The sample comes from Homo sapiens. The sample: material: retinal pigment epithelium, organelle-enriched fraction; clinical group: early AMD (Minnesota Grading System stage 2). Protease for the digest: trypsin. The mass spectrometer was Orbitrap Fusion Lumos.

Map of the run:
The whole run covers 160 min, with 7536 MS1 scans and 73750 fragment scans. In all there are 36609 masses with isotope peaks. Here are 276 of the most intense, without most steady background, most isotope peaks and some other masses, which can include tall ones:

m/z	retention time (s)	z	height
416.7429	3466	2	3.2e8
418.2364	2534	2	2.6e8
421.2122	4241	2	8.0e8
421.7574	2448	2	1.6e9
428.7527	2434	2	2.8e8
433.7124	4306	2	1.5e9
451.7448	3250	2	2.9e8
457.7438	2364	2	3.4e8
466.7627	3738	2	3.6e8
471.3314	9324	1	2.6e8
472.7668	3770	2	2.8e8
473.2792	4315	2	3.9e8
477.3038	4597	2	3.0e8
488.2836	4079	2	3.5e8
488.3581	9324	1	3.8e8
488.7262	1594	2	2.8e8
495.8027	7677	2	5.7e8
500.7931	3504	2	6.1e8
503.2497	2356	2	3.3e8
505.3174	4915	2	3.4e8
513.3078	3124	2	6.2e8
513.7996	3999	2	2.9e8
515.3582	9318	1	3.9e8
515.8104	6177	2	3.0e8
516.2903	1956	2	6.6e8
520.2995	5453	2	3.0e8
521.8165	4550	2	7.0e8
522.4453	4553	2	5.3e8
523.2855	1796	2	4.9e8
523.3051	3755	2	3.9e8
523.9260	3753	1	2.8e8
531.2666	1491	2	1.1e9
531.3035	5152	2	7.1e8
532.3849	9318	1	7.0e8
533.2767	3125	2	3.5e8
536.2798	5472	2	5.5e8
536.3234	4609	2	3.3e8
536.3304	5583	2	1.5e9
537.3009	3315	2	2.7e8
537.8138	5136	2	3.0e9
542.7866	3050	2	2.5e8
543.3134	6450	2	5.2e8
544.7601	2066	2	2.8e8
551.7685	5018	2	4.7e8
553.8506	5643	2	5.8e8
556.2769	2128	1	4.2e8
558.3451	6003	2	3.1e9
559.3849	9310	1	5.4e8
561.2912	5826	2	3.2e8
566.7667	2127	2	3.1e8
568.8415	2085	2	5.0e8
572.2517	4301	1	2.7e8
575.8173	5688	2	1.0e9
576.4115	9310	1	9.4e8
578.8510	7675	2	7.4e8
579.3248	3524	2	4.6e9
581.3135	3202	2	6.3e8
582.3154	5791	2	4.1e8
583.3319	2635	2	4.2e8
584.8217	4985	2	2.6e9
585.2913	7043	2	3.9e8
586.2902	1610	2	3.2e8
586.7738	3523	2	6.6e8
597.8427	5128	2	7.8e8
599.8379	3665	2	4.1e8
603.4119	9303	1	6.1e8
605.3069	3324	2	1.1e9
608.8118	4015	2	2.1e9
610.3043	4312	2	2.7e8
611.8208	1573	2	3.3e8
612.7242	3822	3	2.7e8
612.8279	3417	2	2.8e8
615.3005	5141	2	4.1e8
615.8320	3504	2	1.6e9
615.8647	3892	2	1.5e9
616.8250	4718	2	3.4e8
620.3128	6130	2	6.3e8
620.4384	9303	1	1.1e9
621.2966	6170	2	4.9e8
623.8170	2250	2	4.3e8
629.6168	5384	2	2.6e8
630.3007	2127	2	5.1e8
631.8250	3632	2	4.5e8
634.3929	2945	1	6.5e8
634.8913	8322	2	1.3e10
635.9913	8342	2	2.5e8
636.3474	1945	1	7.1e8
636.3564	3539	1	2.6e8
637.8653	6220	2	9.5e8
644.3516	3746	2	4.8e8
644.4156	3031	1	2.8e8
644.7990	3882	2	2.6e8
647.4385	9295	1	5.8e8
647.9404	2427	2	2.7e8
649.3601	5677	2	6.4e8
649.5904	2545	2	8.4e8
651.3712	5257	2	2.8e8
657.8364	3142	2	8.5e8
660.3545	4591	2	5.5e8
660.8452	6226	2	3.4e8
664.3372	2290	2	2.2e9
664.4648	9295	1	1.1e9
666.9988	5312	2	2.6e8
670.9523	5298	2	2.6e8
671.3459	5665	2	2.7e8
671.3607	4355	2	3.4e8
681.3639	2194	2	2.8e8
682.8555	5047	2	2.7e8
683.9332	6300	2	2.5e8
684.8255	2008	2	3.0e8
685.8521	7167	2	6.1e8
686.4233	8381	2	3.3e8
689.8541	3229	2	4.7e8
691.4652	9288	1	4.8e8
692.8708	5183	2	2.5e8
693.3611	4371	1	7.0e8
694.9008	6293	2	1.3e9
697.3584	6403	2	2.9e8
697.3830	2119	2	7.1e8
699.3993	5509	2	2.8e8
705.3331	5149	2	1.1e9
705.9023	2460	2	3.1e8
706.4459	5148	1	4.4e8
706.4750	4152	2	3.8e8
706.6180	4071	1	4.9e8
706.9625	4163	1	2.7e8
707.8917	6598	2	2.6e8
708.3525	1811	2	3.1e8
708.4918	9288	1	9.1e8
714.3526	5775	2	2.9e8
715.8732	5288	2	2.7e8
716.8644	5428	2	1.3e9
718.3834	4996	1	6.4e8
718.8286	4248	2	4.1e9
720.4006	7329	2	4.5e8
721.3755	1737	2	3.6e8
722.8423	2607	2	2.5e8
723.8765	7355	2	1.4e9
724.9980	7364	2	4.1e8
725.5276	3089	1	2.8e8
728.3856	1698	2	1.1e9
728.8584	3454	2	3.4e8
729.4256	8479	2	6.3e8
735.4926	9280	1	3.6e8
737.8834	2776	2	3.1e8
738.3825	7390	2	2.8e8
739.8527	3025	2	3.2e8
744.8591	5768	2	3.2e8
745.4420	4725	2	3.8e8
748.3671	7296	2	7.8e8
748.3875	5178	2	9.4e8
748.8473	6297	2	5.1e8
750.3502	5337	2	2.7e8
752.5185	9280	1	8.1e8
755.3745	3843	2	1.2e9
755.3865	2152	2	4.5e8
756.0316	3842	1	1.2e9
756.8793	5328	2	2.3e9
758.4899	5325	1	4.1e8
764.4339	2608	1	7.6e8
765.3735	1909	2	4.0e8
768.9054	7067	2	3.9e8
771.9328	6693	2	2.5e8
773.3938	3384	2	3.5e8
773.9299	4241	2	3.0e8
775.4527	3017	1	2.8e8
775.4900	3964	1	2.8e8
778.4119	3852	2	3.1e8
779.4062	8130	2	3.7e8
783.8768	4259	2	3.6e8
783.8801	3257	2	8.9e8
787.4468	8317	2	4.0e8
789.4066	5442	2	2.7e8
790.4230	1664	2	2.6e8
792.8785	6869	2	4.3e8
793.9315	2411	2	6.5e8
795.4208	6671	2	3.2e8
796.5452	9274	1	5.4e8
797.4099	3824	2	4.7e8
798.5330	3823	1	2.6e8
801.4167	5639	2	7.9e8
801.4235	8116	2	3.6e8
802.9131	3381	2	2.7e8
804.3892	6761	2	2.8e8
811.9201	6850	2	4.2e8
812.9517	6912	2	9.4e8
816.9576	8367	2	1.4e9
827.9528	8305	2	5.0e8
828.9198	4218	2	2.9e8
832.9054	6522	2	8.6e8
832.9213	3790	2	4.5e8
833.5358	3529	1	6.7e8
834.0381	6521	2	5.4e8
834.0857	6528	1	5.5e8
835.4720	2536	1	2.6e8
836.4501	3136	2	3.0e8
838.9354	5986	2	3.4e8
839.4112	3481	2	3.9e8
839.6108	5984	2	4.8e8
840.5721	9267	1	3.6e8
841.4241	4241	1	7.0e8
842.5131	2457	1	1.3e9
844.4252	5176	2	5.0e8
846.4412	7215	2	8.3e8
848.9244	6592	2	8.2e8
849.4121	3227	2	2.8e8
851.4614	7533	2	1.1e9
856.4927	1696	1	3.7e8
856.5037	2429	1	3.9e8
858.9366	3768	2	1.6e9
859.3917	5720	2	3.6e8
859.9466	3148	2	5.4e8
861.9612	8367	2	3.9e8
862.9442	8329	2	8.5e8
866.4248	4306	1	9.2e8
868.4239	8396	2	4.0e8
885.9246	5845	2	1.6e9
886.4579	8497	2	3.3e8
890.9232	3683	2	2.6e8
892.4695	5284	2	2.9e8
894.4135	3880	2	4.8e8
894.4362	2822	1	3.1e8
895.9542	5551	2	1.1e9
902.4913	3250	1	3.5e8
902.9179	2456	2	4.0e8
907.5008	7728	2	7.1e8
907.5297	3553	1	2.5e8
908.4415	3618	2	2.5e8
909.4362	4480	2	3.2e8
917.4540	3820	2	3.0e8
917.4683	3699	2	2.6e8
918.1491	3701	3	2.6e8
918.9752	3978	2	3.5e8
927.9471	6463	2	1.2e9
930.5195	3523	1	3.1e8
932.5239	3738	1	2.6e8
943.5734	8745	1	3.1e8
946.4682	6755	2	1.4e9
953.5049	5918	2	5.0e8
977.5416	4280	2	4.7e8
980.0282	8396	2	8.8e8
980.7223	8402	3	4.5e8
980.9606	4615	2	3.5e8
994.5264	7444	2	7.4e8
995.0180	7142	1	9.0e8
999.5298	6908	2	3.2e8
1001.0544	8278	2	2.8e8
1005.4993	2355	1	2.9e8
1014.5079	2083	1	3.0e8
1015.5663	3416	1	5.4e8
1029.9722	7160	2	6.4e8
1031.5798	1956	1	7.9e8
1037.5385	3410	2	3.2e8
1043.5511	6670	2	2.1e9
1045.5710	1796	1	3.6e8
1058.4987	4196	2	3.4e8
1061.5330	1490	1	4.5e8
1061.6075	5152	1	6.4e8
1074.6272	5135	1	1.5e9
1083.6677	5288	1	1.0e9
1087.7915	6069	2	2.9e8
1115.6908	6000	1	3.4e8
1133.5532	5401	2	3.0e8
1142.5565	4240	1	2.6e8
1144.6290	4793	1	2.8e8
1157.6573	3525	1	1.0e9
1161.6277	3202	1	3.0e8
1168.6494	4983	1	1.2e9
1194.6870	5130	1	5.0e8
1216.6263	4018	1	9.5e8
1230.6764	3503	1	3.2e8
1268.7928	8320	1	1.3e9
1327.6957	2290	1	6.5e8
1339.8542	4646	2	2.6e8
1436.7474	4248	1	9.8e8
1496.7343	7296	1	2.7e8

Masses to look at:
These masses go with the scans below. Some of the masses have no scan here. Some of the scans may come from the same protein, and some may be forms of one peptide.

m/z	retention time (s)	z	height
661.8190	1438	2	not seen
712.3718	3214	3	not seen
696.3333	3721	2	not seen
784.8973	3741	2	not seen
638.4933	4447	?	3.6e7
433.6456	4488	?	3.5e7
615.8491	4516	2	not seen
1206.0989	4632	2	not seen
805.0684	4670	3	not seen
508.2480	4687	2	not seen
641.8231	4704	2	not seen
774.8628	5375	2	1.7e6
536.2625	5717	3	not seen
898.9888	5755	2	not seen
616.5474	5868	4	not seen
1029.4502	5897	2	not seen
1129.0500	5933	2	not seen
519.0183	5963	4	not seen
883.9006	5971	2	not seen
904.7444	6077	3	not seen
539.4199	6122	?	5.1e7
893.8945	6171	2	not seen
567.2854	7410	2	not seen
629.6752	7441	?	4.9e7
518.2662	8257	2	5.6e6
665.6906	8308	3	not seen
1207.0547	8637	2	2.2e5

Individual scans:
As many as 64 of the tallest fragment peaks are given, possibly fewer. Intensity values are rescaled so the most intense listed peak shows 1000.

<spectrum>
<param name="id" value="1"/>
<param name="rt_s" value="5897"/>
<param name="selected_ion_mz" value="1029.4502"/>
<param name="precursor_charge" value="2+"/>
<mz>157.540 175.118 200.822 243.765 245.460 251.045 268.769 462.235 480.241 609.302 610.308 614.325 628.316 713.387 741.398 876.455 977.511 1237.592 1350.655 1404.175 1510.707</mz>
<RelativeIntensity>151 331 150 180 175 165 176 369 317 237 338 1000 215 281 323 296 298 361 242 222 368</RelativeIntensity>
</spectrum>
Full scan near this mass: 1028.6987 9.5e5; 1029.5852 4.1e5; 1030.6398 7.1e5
Possible peptides:
1) MESAEC(+57.02)LEMTYVPNIDR (0.99)
Interpreted peaks:
- y1, 175.118
- y5, 614.325
- y6, 713.387
- y7, 876.455
- y8, 977.511
- y10, 1237.592
- y11, 1350.655
- y12, 1510.707

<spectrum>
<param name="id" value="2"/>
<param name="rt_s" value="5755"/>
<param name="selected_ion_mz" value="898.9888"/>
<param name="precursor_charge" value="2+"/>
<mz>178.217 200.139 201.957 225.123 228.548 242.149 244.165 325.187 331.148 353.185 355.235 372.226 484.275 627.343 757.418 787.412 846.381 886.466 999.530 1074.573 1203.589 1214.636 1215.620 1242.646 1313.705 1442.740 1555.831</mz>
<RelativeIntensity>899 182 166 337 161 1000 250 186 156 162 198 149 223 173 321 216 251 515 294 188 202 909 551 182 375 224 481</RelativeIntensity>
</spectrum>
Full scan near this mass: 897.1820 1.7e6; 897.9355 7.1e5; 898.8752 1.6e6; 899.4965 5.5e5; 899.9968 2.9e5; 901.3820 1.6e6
Possible peptides:
1) LQLEVSQLEGSLQQPK (0.99)
Interpreted peaks:
- y2, 244.165
- y3, 372.226
- y7, 757.418
- y8, 886.466
- y11, 1214.636
- y12, 1313.705
- y13, 1442.740
- y14, 1555.831
- b2, 242.149
- b3, 355.235
- b4, 484.275
- b2-NH3, 225.123

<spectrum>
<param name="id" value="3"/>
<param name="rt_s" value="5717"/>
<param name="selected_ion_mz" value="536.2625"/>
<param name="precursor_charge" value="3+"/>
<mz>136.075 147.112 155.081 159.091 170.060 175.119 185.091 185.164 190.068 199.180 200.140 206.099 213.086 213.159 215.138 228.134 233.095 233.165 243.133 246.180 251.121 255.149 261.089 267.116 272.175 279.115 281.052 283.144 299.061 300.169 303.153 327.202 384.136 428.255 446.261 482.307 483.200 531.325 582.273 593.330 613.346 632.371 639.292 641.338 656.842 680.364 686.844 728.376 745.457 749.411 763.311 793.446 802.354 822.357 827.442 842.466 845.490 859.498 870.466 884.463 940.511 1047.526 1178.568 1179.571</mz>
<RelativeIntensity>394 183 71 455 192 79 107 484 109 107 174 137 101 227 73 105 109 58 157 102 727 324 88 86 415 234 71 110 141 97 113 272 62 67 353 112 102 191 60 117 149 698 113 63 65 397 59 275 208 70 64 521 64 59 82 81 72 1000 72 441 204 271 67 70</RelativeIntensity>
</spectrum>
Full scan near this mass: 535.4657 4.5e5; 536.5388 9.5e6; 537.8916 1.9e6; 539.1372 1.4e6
Possible peptides:
1) WLEMYGVDMHVVK (0.99)
Interpreted peaks:
- y1, 147.112
- y2, 246.180
- y4, 482.307
- y5, 613.346
- y6, 728.376
- y7, 827.442
- y8, 884.463
- y9, 1047.526
- y10, 1178.568
- b2, 300.169
- a2, 272.175
- DMH internal, 384.136
- VDMH internal, 483.200
- immonium Y, 136.075
- immonium W, 159.091
- y10 M+1, 1179.571
Apparently also in the isolation window: VINITSVLGR, 2+, precursor 536.33. Ions: y1 175.119, b2 213.159, b3 327.202, y5 531.325, y6 632.371, y7 745.457, y8 859.498

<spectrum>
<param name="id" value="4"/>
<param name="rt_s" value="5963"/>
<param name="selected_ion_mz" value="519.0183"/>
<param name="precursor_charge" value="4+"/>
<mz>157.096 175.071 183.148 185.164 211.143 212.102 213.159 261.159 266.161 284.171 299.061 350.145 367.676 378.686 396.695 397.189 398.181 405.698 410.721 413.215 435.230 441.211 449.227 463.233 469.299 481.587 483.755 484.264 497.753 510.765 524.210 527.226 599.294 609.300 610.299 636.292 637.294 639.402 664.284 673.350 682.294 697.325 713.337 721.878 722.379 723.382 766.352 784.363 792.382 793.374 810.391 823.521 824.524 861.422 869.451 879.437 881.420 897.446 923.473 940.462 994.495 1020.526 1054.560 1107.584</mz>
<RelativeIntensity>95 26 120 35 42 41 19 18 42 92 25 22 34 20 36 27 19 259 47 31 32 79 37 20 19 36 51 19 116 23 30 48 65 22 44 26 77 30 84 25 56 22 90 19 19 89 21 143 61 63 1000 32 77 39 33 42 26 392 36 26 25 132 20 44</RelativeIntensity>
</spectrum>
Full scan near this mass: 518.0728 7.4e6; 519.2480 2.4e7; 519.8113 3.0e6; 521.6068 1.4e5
Possible peptides: no reliable match

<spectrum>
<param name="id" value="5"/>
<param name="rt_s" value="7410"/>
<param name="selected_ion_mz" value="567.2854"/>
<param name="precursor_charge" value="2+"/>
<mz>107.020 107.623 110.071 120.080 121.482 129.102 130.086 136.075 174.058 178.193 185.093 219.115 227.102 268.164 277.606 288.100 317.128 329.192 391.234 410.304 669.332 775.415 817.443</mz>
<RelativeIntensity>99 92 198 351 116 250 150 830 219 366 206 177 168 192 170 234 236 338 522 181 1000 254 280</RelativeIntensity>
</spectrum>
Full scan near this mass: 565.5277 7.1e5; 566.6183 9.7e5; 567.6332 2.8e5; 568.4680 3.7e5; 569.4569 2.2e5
Possible peptides:
1) (+42.01)-MNALDGVPFK (0.90)
Interpreted peaks:
- y3, 391.234
- b1, 174.058
- b2, 288.100
- y1-H2O, 129.102
- y1-NH3, 130.086
- immonium F, 120.080

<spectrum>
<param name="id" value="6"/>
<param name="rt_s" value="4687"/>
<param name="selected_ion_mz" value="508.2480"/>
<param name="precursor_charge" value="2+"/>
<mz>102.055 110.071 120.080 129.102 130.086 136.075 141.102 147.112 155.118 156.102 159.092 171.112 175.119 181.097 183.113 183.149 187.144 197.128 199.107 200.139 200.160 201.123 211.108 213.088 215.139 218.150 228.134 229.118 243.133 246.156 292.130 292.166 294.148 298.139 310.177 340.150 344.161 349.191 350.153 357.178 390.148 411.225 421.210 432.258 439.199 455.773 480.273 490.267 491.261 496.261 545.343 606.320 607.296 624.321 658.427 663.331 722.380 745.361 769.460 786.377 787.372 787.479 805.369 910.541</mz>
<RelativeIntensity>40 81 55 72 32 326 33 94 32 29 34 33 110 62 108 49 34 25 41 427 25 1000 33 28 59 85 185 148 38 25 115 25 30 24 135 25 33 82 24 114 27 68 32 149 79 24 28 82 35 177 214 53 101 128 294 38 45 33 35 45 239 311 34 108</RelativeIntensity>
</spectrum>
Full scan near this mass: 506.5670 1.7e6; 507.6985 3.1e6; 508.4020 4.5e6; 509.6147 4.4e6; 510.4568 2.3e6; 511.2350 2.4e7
Possible peptides:
1) DLYQFMAK (0.99)
Interpreted peaks:
- y1, 147.112
- y2, 218.150
- y3, 349.191
- y4, 496.261
- y5, 624.321
- y6, 787.372
- b2, 229.118
- y1-H2O, 129.102
- y1-NH3, 130.086
- y2-H2O, 200.139
- y5-NH3, 607.296
- b2-H2O, 211.108
- a2, 201.123
- FMA internal, 350.153
- YQF internal, 439.199
- immonium F, 120.080
- immonium Y, 136.075

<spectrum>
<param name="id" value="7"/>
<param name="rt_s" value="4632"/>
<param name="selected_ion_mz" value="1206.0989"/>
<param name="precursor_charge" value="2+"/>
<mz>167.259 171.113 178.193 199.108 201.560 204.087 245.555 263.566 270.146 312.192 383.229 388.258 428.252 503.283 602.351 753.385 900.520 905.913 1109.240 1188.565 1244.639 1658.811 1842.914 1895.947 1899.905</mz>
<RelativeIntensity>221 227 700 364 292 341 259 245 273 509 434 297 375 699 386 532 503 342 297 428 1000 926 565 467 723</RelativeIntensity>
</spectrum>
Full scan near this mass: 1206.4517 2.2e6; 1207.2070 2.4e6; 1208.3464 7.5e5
Possible peptides:
1) PTIAEGPSPTSEGASEANLVDLQK (0.90)
Interpreted peaks:
- y3, 388.258
- y4, 503.283
- y5, 602.351
- y8, 900.520
- y12, 1244.639
- y16, 1658.811
- y18, 1842.914
- y19, 1899.905
- b2, 199.108
- b3, 312.192
- b4, 383.229
- b8, 753.385
- a2, 171.113

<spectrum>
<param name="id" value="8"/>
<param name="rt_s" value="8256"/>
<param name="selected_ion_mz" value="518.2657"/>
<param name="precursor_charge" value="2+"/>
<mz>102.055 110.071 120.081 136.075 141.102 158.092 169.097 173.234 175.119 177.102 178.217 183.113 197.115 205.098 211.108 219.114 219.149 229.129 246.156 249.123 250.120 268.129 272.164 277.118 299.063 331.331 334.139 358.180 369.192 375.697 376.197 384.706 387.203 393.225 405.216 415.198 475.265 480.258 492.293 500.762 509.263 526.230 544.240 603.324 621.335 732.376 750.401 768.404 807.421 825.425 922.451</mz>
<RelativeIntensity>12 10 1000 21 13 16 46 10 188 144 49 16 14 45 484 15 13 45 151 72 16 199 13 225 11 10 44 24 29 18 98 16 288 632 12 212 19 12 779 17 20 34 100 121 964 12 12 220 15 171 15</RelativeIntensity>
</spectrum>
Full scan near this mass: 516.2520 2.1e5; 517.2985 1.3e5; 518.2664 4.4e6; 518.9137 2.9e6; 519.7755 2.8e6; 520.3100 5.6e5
Possible peptides:
1) LN(-17.03)GFEVFAR (0.70)
Interpreted peaks:
- y1, 175.119
- y2, 246.156
- y3, 393.225
- y4, 492.293
- y5, 621.335
- y6, 768.404
- y6^2, 384.706
- y7, 825.425
- b2, 211.108
- b3, 268.129
- b4, 415.198
- b5, 544.240
- y1-NH3, 158.092
- y2-NH3, 229.129
- y3-NH3, 376.197
- y4-NH3, 475.265
- y5-H2O, 603.324
- y6-H2O, 750.401
- y6-H2O^2, 375.697
- y7-H2O, 807.421
- b3-H2O, 250.120
- b5-H2O, 526.230
- a2, 183.113
- a4, 387.203
- precursor-H2O^2, 509.263
- GF-CO internal, 177.102
- GF internal, 205.098
- FA internal, 219.114
- FE-CO internal, 249.123
- FE internal, 277.118
- GFE internal, 334.139
- immonium E, 102.055
- immonium F, 120.081

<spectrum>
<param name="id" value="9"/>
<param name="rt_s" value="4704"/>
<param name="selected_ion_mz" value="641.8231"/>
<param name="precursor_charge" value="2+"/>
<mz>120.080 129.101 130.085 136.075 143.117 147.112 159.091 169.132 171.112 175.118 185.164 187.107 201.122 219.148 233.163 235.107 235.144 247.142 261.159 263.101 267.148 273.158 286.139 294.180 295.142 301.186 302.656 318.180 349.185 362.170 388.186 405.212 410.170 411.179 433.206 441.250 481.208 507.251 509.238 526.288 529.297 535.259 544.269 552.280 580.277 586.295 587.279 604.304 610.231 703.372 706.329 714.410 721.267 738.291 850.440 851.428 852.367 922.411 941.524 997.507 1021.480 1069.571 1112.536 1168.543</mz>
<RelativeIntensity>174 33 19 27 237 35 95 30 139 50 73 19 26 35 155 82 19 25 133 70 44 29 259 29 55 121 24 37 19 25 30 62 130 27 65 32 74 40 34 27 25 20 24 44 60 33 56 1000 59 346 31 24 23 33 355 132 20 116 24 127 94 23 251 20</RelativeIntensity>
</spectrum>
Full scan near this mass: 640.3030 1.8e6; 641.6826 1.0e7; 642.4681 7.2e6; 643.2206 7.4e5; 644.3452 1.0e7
Possible peptides:
1) AVDFFVPSASSR (0.99)
Interpreted peaks:
- y1, 175.118
- y3, 349.185
- y5, 507.251
- y6, 604.304
- y6^2, 302.656
- y7, 703.372
- y8, 850.440
- y9, 997.507
- y10, 1112.536
- b2, 171.112
- b3, 286.139
- b4, 433.206
- b5, 580.277
- y6-H2O, 586.295
- y6-NH3, 587.279
- a2, 143.117
- a4, 405.212
- a5, 552.280
- FV-CO internal, 219.148
- DF-CO internal, 235.107
- FV internal, 247.142
- DF internal, 263.101
- FF-CO internal, 267.148
- FF internal, 295.142
- VDF internal, 362.170
- DFF internal, 410.170
- VDFF internal, 509.238
- immonium F, 120.080

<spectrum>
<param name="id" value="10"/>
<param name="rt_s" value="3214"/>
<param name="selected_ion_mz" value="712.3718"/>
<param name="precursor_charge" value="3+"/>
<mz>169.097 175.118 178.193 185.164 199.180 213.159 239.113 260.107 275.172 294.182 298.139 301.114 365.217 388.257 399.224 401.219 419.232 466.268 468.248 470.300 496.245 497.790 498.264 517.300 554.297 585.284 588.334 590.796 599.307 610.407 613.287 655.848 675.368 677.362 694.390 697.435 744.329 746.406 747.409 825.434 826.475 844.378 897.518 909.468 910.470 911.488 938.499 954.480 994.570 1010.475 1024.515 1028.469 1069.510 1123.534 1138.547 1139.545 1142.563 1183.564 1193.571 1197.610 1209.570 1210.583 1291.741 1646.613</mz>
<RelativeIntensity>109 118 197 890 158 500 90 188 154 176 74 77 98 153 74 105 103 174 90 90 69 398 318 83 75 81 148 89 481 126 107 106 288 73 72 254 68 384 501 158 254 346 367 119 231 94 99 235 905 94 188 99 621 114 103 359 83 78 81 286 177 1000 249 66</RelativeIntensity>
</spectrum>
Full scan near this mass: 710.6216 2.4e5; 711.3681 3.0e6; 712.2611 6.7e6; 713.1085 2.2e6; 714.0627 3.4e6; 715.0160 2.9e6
Possible peptides:
1) VC(+57.02)FAQHTPSLPAESPRPLK (0.90)
Interpreted peaks:
- y5, 610.407
- y6, 697.435
- y7, 826.475
- y8, 897.518
- y9, 994.570
- y9^2, 497.790
- y12, 1291.741
- y17^2, 938.499
- b2, 260.107
- b7, 844.378
- b9, 1028.469
- b10-H2O, 1123.534
- PAE internal, 298.139
- PSLPA internal, 466.268
Apparently also in the isolation window: LVADNYASAELGAK, 2+, precursor 711.37. Ions: b2 213.159, y3 275.172, y4 388.257, b4 399.224, y5 517.300, y6 588.334, y7 675.368, y8 746.406, y9 909.468, y11 1138.547, y12 1209.570

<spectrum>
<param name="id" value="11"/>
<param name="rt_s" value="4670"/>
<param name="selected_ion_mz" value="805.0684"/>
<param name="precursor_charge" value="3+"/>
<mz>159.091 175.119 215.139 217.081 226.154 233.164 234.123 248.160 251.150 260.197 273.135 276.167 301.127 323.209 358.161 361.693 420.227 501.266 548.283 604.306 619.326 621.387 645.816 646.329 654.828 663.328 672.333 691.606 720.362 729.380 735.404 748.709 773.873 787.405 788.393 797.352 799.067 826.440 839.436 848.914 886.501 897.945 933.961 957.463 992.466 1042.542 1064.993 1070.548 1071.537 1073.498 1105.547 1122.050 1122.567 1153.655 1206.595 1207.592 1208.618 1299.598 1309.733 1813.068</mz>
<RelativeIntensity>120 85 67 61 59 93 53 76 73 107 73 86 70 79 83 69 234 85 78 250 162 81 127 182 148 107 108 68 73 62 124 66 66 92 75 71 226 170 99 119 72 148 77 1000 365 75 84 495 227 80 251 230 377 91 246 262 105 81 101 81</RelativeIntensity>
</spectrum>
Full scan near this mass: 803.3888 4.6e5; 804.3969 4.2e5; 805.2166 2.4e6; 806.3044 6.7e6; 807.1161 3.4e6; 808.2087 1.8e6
Possible peptides:
1) RDLALSEGDIHTLGC(+57.02)GVAQC(+57.02)LK (0.90)
Interpreted peaks:
- y2, 260.197
- y3, 420.227
- y4, 548.283
- y5, 619.326
- y9, 992.466
- y10, 1105.547
- y11, 1206.595
- y12^2, 672.333
- y20^2, 1071.537
- b9, 957.463
- b10, 1070.548
- b11, 1207.592
- b11^2, 604.306
- b12^2, 654.828
- b17^2, 897.945
- y12-H2O^2, 663.328
- y13-NH3^2, 720.362
- b5-H2O^2, 276.167
- precursor-H2O^3, 799.067
- TL internal, 215.139
- SE internal, 217.081
- IH internal, 251.150

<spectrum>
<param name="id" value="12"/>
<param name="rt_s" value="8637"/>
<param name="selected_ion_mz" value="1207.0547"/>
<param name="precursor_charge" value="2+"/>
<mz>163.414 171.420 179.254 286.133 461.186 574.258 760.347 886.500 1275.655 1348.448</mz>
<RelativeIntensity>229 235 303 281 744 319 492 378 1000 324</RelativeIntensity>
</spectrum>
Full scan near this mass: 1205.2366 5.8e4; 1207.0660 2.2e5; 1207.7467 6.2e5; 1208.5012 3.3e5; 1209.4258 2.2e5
Possible peptides:
1) C(+39.99)GFLLWC(+57.02)M(+15.99)APSPSNGAELLYK (0.35)
Interpreted peaks:
- y12, 1275.655
- b4, 461.186
- b5, 574.258
- b6, 760.347

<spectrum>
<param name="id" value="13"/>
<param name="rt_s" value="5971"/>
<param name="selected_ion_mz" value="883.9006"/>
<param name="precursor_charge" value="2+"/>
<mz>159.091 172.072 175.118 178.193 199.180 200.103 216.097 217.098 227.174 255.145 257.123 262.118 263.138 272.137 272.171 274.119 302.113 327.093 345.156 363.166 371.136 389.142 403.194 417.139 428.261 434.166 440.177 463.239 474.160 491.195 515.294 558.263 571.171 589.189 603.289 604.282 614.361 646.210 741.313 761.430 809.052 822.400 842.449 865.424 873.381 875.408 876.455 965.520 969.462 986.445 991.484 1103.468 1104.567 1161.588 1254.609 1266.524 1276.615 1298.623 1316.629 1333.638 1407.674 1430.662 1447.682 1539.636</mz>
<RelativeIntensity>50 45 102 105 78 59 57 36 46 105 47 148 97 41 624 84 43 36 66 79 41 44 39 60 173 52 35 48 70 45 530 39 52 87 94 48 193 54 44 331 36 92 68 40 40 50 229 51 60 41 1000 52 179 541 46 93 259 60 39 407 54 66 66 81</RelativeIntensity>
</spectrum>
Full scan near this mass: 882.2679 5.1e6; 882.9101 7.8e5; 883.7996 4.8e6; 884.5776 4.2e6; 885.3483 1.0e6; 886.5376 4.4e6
Possible peptides:
1) GDFNGDGIDDFVSGVPR (0.99)
Interpreted peaks:
- y1, 175.118
- y2, 272.171
- y4, 428.261
- y5, 515.294
- y6, 614.361
- y7, 761.430
- y8, 876.455
- y9, 991.484
- y10, 1104.567
- y11, 1161.588
- y12, 1276.615
- y13, 1333.638
- y14, 1447.682
- b4, 434.166
- y2-NH3, 255.145
- y14-NH3, 1430.662
- b3-H2O, 302.113
- b4-NH3, 417.139
- b5-NH3, 474.160
- b6-NH3, 589.189
- b7-NH3, 646.210
- NG internal, 172.072
- FN internal, 262.118

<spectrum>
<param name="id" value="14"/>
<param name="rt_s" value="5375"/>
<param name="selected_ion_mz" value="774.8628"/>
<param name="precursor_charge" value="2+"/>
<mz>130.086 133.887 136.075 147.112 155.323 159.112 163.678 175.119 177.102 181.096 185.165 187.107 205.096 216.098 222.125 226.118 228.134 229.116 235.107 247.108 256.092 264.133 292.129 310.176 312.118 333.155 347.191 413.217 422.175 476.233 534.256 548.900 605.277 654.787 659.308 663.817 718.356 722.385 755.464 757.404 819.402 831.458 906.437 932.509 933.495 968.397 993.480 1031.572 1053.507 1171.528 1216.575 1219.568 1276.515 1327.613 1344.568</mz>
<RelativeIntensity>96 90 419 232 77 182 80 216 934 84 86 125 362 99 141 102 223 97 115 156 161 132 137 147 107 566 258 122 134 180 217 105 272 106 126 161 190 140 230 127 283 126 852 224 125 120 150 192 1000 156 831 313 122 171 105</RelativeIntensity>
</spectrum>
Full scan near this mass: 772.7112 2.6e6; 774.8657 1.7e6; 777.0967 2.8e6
Possible peptides:
1) GFQYFSTLEEAEK (0.99)
Interpreted peaks:
- y1, 147.112
- y3, 347.191
- y4, 476.233
- y5, 605.277
- y6, 718.356
- y7, 819.402
- y8, 906.437
- y9, 1053.507
- y10, 1216.575
- b2, 205.096
- b3, 333.155
- y1-NH3, 130.086
- y11-NH3, 1327.613
- y11-H2O^2, 663.817
- a2, 177.102
- FS internal, 235.107
- QY-CO internal, 264.133
- QY internal, 292.129
- immonium Y, 136.075

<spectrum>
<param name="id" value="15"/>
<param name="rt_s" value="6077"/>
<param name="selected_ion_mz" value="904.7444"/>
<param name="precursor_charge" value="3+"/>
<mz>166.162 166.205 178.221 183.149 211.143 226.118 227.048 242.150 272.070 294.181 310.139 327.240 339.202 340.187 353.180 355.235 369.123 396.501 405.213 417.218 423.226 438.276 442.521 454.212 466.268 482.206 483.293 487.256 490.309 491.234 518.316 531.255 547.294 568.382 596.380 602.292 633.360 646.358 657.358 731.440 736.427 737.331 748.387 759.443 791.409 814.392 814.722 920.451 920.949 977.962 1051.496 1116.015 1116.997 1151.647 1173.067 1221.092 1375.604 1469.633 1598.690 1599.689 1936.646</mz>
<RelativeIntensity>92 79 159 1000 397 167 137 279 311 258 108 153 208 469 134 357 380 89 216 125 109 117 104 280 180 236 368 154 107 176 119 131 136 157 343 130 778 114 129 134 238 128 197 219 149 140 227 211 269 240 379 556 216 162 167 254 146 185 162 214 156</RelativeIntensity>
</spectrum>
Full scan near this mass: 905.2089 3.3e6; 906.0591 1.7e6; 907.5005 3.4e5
Possible peptides:
1) C(+57.02)Q(-17.03)PIEFDATGNRDYAKDDPLEFK (0.40)
Interpreted peaks:
- y2, 294.181
- y3, 423.226
- y5, 633.360
- y6, 748.387
- y16^2, 920.451
- y17^2, 977.962
- y18^2, 1051.496
- y19^2, 1116.015
- y21^2, 1221.092
- y21^3, 814.392
- b2, 272.070
- b3, 369.123
- b4, 482.206
- y3-H2O, 405.213
- y8-H2O^2, 487.256
- a4, 454.212
- PIE internal, 340.187
- y21^3 M+1, 814.722
- y16^2 M+1, 920.949

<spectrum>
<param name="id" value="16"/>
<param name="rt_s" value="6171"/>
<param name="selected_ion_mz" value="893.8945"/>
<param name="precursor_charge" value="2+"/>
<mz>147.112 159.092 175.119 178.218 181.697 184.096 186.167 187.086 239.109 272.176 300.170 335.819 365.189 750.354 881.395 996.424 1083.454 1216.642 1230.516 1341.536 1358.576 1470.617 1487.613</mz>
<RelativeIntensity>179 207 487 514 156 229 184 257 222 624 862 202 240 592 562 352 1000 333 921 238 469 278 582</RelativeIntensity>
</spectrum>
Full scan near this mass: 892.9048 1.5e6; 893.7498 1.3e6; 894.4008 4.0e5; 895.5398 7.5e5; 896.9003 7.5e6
Possible peptides:
1) LWEQFSDMGFQQDR (0.99)
Interpreted peaks:
- y1, 175.119
- y6, 750.354
- y7, 881.395
- y8, 996.424
- y9, 1083.454
- y10, 1230.516
- y11, 1358.576
- y12, 1487.613
- b2, 300.170
- y11-NH3, 1341.536
- y12-NH3, 1470.617
- a2, 272.176
- immonium W, 159.092

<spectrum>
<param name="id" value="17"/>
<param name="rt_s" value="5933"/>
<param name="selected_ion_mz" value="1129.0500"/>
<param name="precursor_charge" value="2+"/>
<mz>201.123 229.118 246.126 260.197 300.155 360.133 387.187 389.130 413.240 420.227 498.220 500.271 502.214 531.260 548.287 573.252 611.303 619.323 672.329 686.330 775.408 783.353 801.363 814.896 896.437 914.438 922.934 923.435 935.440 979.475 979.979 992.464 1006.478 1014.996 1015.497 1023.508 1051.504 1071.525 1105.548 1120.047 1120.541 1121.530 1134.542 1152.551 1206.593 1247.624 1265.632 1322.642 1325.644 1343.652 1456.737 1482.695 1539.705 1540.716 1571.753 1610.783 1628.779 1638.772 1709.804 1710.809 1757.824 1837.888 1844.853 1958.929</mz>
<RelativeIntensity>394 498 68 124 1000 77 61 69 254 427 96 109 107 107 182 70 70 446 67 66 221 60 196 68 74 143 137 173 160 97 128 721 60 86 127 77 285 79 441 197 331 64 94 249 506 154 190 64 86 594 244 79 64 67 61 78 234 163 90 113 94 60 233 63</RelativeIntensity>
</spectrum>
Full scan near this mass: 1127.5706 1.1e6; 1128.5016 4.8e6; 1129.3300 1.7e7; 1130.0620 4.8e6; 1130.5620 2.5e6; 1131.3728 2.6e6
Relative to scan 11, this peptide measures about 156.10 Da lighter. Shared peaks include scan 11's y3, y4, y5, y9, y10, y11, y12^2 and y20^2. Shifted by that mass: that scan's b9 to 801.363 (b8 here), b10 to 914.438 (b9 here), b11 to 1051.504 (b10 here).
Possible peptides:
1) DLALSEGDIHTLGC(+57.02)GVAQC(+57.02)LK (0.99)
Interpreted peaks:
- y2, 260.197
- y3, 420.227
- y4, 548.287
- y5, 619.323
- y7, 775.408
- y8, 935.440
- y9, 992.464
- y10, 1105.548
- y11, 1206.593
- y12, 1343.652
- y12^2, 672.329
- y13, 1456.737
- y14, 1571.753
- y15, 1628.779
- y15^2, 814.896
- y16, 1757.824
- y17, 1844.853
- y17^2, 922.934
- y18^2, 979.475
- y19^2, 1014.996
- y20^2, 1071.525
- b2, 229.118
- b3, 300.155
- b4, 413.240
- b5, 500.271
- b7, 686.330
- b8, 801.363
- b9, 914.438
- b10, 1051.504
- b11, 1152.551
- b12, 1265.632
- b13, 1322.642
- b14, 1482.695
- b15, 1539.705
- b16, 1638.772
- b17, 1709.804
- b18, 1837.888
- y4-NH3, 531.260
- y12-H2O, 1325.644
- y15-H2O, 1610.783
- y19-NH3^2, 1006.478
- b6-H2O, 611.303
- b8-H2O, 783.353
- b9-H2O, 896.437
- b11-H2O, 1134.542
- b12-H2O, 1247.624
- a2, 201.123
- a10, 1023.508
- precursor-H2O^2, 1120.047
- precursor-NH3^2, 1120.541
- AQC(+57.02) internal, 360.133
- LSEG internal, 387.187
- SEGD internal, 389.130
- y17^2 M+1, 923.435
- y18^2 M+1, 979.979
- y19^2 M+1, 1015.497
- b15 M+1, 1540.716
- b17 M+1, 1710.809

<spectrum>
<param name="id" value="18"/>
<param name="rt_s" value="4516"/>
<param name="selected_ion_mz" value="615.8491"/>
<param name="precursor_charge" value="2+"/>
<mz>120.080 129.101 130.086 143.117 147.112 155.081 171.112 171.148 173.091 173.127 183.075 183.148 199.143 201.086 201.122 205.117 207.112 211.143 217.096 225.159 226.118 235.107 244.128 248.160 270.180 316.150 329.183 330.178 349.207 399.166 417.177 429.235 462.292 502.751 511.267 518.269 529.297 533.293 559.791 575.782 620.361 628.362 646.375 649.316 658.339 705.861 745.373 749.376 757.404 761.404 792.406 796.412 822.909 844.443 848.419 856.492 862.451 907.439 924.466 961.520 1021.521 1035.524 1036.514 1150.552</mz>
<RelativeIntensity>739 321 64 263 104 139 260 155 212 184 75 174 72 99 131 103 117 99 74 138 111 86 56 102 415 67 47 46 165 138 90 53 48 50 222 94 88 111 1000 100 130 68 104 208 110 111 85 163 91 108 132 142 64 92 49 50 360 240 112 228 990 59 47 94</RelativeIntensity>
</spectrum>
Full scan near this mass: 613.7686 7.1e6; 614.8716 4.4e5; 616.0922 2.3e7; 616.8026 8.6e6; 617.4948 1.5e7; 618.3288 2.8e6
Possible peptides:
1) GLVVTDLKAESV (0.99)
Interpreted peaks:
- y2, 205.117
- y5, 533.293
- y6, 646.375
- y7, 761.404
- y8, 862.451
- y9, 961.520
- b2, 171.112
- b3, 270.180
- y3-H2O, 316.150
- y6-H2O, 628.362
- y8-H2O, 844.443
- a2, 143.117
- KAE internal, 329.183
- VTDL internal, 429.235

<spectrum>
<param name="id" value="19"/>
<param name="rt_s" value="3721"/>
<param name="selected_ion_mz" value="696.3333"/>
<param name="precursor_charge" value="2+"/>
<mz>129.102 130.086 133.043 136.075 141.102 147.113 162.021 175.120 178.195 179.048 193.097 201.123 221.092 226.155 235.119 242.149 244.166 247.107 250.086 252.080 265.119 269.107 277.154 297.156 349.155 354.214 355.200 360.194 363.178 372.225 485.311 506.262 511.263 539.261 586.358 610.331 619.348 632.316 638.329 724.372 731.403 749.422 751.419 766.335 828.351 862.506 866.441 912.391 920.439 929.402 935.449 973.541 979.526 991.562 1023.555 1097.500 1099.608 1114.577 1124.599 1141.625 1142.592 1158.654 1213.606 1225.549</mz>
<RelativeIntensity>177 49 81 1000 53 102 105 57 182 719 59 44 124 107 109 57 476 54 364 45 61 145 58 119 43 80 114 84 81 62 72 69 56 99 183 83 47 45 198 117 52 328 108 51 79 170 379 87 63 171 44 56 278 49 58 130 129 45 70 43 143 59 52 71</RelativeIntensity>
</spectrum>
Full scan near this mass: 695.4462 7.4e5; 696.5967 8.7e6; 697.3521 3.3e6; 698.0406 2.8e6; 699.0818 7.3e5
Possible peptides:
1) AATTGHVIDIYAC(+57.02) (0.99)
Interpreted peaks:
- y1, 179.048
- y2, 250.086
- b6, 539.261
- b7, 638.329
- b8, 751.419
- b9, 866.441
- b10, 979.526
- b11, 1142.592
- b12, 1213.606
- a6, 511.263
- a7, 610.331
- immonium C(cam), 133.043
- immonium Y, 136.075

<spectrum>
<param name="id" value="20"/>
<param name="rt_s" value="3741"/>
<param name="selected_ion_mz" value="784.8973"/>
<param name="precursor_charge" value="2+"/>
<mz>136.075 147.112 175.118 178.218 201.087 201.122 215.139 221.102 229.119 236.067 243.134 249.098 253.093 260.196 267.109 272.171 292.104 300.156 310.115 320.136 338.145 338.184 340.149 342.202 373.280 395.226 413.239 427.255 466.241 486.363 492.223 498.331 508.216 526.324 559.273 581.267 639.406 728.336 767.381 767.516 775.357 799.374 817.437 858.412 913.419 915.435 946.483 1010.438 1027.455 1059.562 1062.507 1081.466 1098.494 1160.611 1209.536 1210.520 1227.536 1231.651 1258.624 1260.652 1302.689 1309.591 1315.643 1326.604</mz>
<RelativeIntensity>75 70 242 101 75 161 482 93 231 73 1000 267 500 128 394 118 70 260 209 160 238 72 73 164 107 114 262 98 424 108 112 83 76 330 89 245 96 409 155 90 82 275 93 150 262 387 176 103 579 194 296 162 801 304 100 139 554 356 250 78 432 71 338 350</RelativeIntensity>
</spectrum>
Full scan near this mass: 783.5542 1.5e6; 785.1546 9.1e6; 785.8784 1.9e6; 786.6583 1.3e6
Possible peptides:
1) EHAATLEEELALSR (0.99)
Interpreted peaks:
- y1, 175.118
- y7, 817.437
- y8, 946.483
- y9, 1059.562
- y10, 1160.611
- y11, 1231.651
- y12, 1302.689
- b2, 267.109
- b3, 338.145
- b9, 1010.438
- b2-H2O, 249.098
- b3-H2O, 320.136
- b5-H2O, 492.223
- ELAL internal, 427.255

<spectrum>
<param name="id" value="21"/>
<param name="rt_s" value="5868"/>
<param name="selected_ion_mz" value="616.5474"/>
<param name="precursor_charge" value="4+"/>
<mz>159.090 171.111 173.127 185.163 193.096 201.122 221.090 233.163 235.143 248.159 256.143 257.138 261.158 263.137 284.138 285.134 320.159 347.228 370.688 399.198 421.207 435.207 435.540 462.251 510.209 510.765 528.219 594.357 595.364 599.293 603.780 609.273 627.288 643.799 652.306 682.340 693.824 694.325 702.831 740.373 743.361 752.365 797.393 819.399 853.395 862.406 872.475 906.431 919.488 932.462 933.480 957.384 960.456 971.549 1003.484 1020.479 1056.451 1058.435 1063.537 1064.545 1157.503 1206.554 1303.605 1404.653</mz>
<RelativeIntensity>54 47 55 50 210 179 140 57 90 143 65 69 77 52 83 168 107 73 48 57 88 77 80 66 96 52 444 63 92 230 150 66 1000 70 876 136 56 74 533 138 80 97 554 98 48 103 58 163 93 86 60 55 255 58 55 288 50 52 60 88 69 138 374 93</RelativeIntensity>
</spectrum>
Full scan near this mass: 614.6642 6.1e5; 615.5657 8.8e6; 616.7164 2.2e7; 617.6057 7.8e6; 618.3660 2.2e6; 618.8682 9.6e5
Possible peptides:
1) HFAGDVLGYVTPWNSHGYDVTK (0.99)
Interpreted peaks:
- y2, 248.159
- y3, 347.228
- y4, 462.251
- y6, 682.340
- y7, 819.399
- y8, 906.431
- y9, 1020.479
- y10, 1206.554
- y10^2, 603.780
- y11, 1303.605
- y11^2, 652.306
- y11^3, 435.207
- y12, 1404.653
- y12^2, 702.831
- y13^2, 752.365
- y15^2, 862.406
- b2, 285.134
- b5, 528.219
- b6, 627.288
- b7, 740.373
- b7^2, 370.688
- b8, 797.393
- b8^2, 399.198
- b9, 960.456
- y11-NH3^2, 643.799
- y12-H2O^2, 693.824
- y13-H2O^2, 743.361
- y15-H2O^2, 853.395
- b5-H2O, 510.209
- b6-H2O, 609.273
- a2, 257.138
- a6, 599.293
- a9, 932.462
- LG internal, 171.111
- VT-CO internal, 173.127
- GY-CO internal, 193.096
- VT internal, 201.122
- GY internal, 221.090
- YV-CO internal, 235.143
- PW-CO internal, 256.143
- YV internal, 263.137
- PW internal, 284.138
- GYV internal, 320.159
- GYVT internal, 421.207
- immonium W, 159.090
- y11^3 M+1, 435.540
- y12-H2O^2 M+1, 694.325

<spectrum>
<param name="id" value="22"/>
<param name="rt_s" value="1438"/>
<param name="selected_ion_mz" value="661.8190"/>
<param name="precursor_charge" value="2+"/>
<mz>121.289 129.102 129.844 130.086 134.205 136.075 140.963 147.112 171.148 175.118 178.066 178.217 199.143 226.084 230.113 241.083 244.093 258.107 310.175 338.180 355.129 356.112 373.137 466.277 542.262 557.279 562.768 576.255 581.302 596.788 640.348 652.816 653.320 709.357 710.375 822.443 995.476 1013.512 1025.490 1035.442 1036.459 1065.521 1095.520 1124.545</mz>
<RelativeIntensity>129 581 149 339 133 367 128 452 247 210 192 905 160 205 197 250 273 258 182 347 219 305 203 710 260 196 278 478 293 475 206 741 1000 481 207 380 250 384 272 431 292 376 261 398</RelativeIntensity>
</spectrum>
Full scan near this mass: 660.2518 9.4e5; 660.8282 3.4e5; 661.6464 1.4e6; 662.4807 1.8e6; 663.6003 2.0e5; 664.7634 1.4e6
Possible peptides:
1) QEDQLQDYRK (0.99)
Interpreted peaks:
- y1, 147.112
- y3, 466.277
- y4, 581.302
- y5, 709.357
- y6, 822.443
- y8, 1065.521
- b2, 258.107
- b3, 373.137
- y1-H2O, 129.102
- y1-NH3, 130.086
- b2-NH3, 241.083
- b3-H2O, 355.129
- b3-NH3, 356.112
- a2, 230.113
- precursor-H2O^2, 652.816
- immonium Y, 136.075
- precursor-H2O^2 M+1, 653.320

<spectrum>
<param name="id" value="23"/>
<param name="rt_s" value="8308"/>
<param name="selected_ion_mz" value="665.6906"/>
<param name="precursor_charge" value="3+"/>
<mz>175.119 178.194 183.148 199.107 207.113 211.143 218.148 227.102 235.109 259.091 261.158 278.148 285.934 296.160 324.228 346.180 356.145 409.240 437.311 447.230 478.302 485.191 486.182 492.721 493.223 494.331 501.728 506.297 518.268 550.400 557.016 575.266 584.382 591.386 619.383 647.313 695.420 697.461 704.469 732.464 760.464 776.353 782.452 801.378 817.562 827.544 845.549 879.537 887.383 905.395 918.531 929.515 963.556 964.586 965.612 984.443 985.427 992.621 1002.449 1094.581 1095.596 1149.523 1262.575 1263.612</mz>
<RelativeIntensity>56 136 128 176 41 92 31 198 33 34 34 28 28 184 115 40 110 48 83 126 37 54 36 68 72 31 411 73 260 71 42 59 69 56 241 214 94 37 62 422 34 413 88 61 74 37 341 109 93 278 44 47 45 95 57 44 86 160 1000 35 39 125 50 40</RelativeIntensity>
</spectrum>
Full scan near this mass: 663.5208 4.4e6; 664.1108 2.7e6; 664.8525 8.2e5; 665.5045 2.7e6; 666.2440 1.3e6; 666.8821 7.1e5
Possible peptides: unidentified
Part of the spectrum fits: LPPTPLLLFPEEEATNGR, 3+, precursor 665.36. Ions: y1 175.119, b2 211.143, y3 346.180, y4 447.230, b5 506.297, y5 518.268, b6 619.383, y6 647.313, b7 732.464, y7 776.353, b8 845.549, y8 905.395, b9 992.621, y9 1002.449, y10 1149.523

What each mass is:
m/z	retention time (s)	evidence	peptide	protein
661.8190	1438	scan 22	QEDQLQDYRK	GOLM2
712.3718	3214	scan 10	VC(+57.02)FAQHTPSLPAESPRPLK	CLCN3
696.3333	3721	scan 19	AATTGHVIDIYAC(+57.02)	SEC23A
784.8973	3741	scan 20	EHAATLEEELALSR	POMGNT2
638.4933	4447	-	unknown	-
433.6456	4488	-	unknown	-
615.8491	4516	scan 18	GLVVTDLKAESV	CHID1
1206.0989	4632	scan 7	PTIAEGPSPTSEGASEANLVDLQK	MAP2K2
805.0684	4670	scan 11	RDLALSEGDIHTLGC(+57.02)GVAQC(+57.02)LK	ITGAV
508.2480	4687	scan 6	DLYQFMAK	MARS1
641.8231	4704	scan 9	AVDFFVPSASSR	ITGAV
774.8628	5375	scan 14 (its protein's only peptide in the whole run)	GFQYFSTLEEAEK	SLC26A11 (rests on one peptide)
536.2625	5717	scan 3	WLEMYGVDMHVVK	EPB41L5
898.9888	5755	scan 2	LQLEVSQLEGSLQQPK	SMG5
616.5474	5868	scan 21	HFAGDVLGYVTPWNSHGYDVTK	CHID1
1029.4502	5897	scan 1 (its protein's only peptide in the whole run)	MESAEC(+57.02)LEMTYVPNIDR	MTUS1 (rests on one peptide)
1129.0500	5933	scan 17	DLALSEGDIHTLGC(+57.02)GVAQC(+57.02)LK	ITGAV
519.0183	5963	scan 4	unknown	-
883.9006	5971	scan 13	GDFNGDGIDDFVSGVPR	ITGAV
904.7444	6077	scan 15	C(+57.02)Q(-17.03)PIEFDATGNRDYAKDDPLEFK (only a guess)	ITGAV, if the peptide is right
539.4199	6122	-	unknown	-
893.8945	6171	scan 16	LWEQFSDMGFQQDR	UBAP1L
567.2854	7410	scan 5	(+42.01)-MNALDGVPFK	UBAP1L
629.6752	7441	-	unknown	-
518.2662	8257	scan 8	LN(-17.03)GFEVFAR (uncertain)	ITGAV, if the peptide is right
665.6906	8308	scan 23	unknown	-
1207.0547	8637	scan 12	C(+39.99)GFLLWC(+57.02)M(+15.99)APSPSNGAELLYK (only a guess)	REEP5, if the peptide is right

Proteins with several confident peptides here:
- Scans 5 and 16: 2 peptides of Ubiquitin-associated protein 1-like (UBAP1L, F5GYI3). These scans cover residues 1-10 and 344-357 of its 381 residues.
- Scans 9, 11, 13 and 17: 4 peptides of Integrin alpha-V (ITGAV, P06756). These scans cover residues 52-63, 259-275 and 890-911 of its 1048 residues. Scans 8 and 15 may belong here too.
- Scans 18 and 21: 2 peptides of Chitinase domain-containing protein 1 (CHID1, Q9BWS9). These scans cover residues 49-60 and 76-97 of its 393 residues.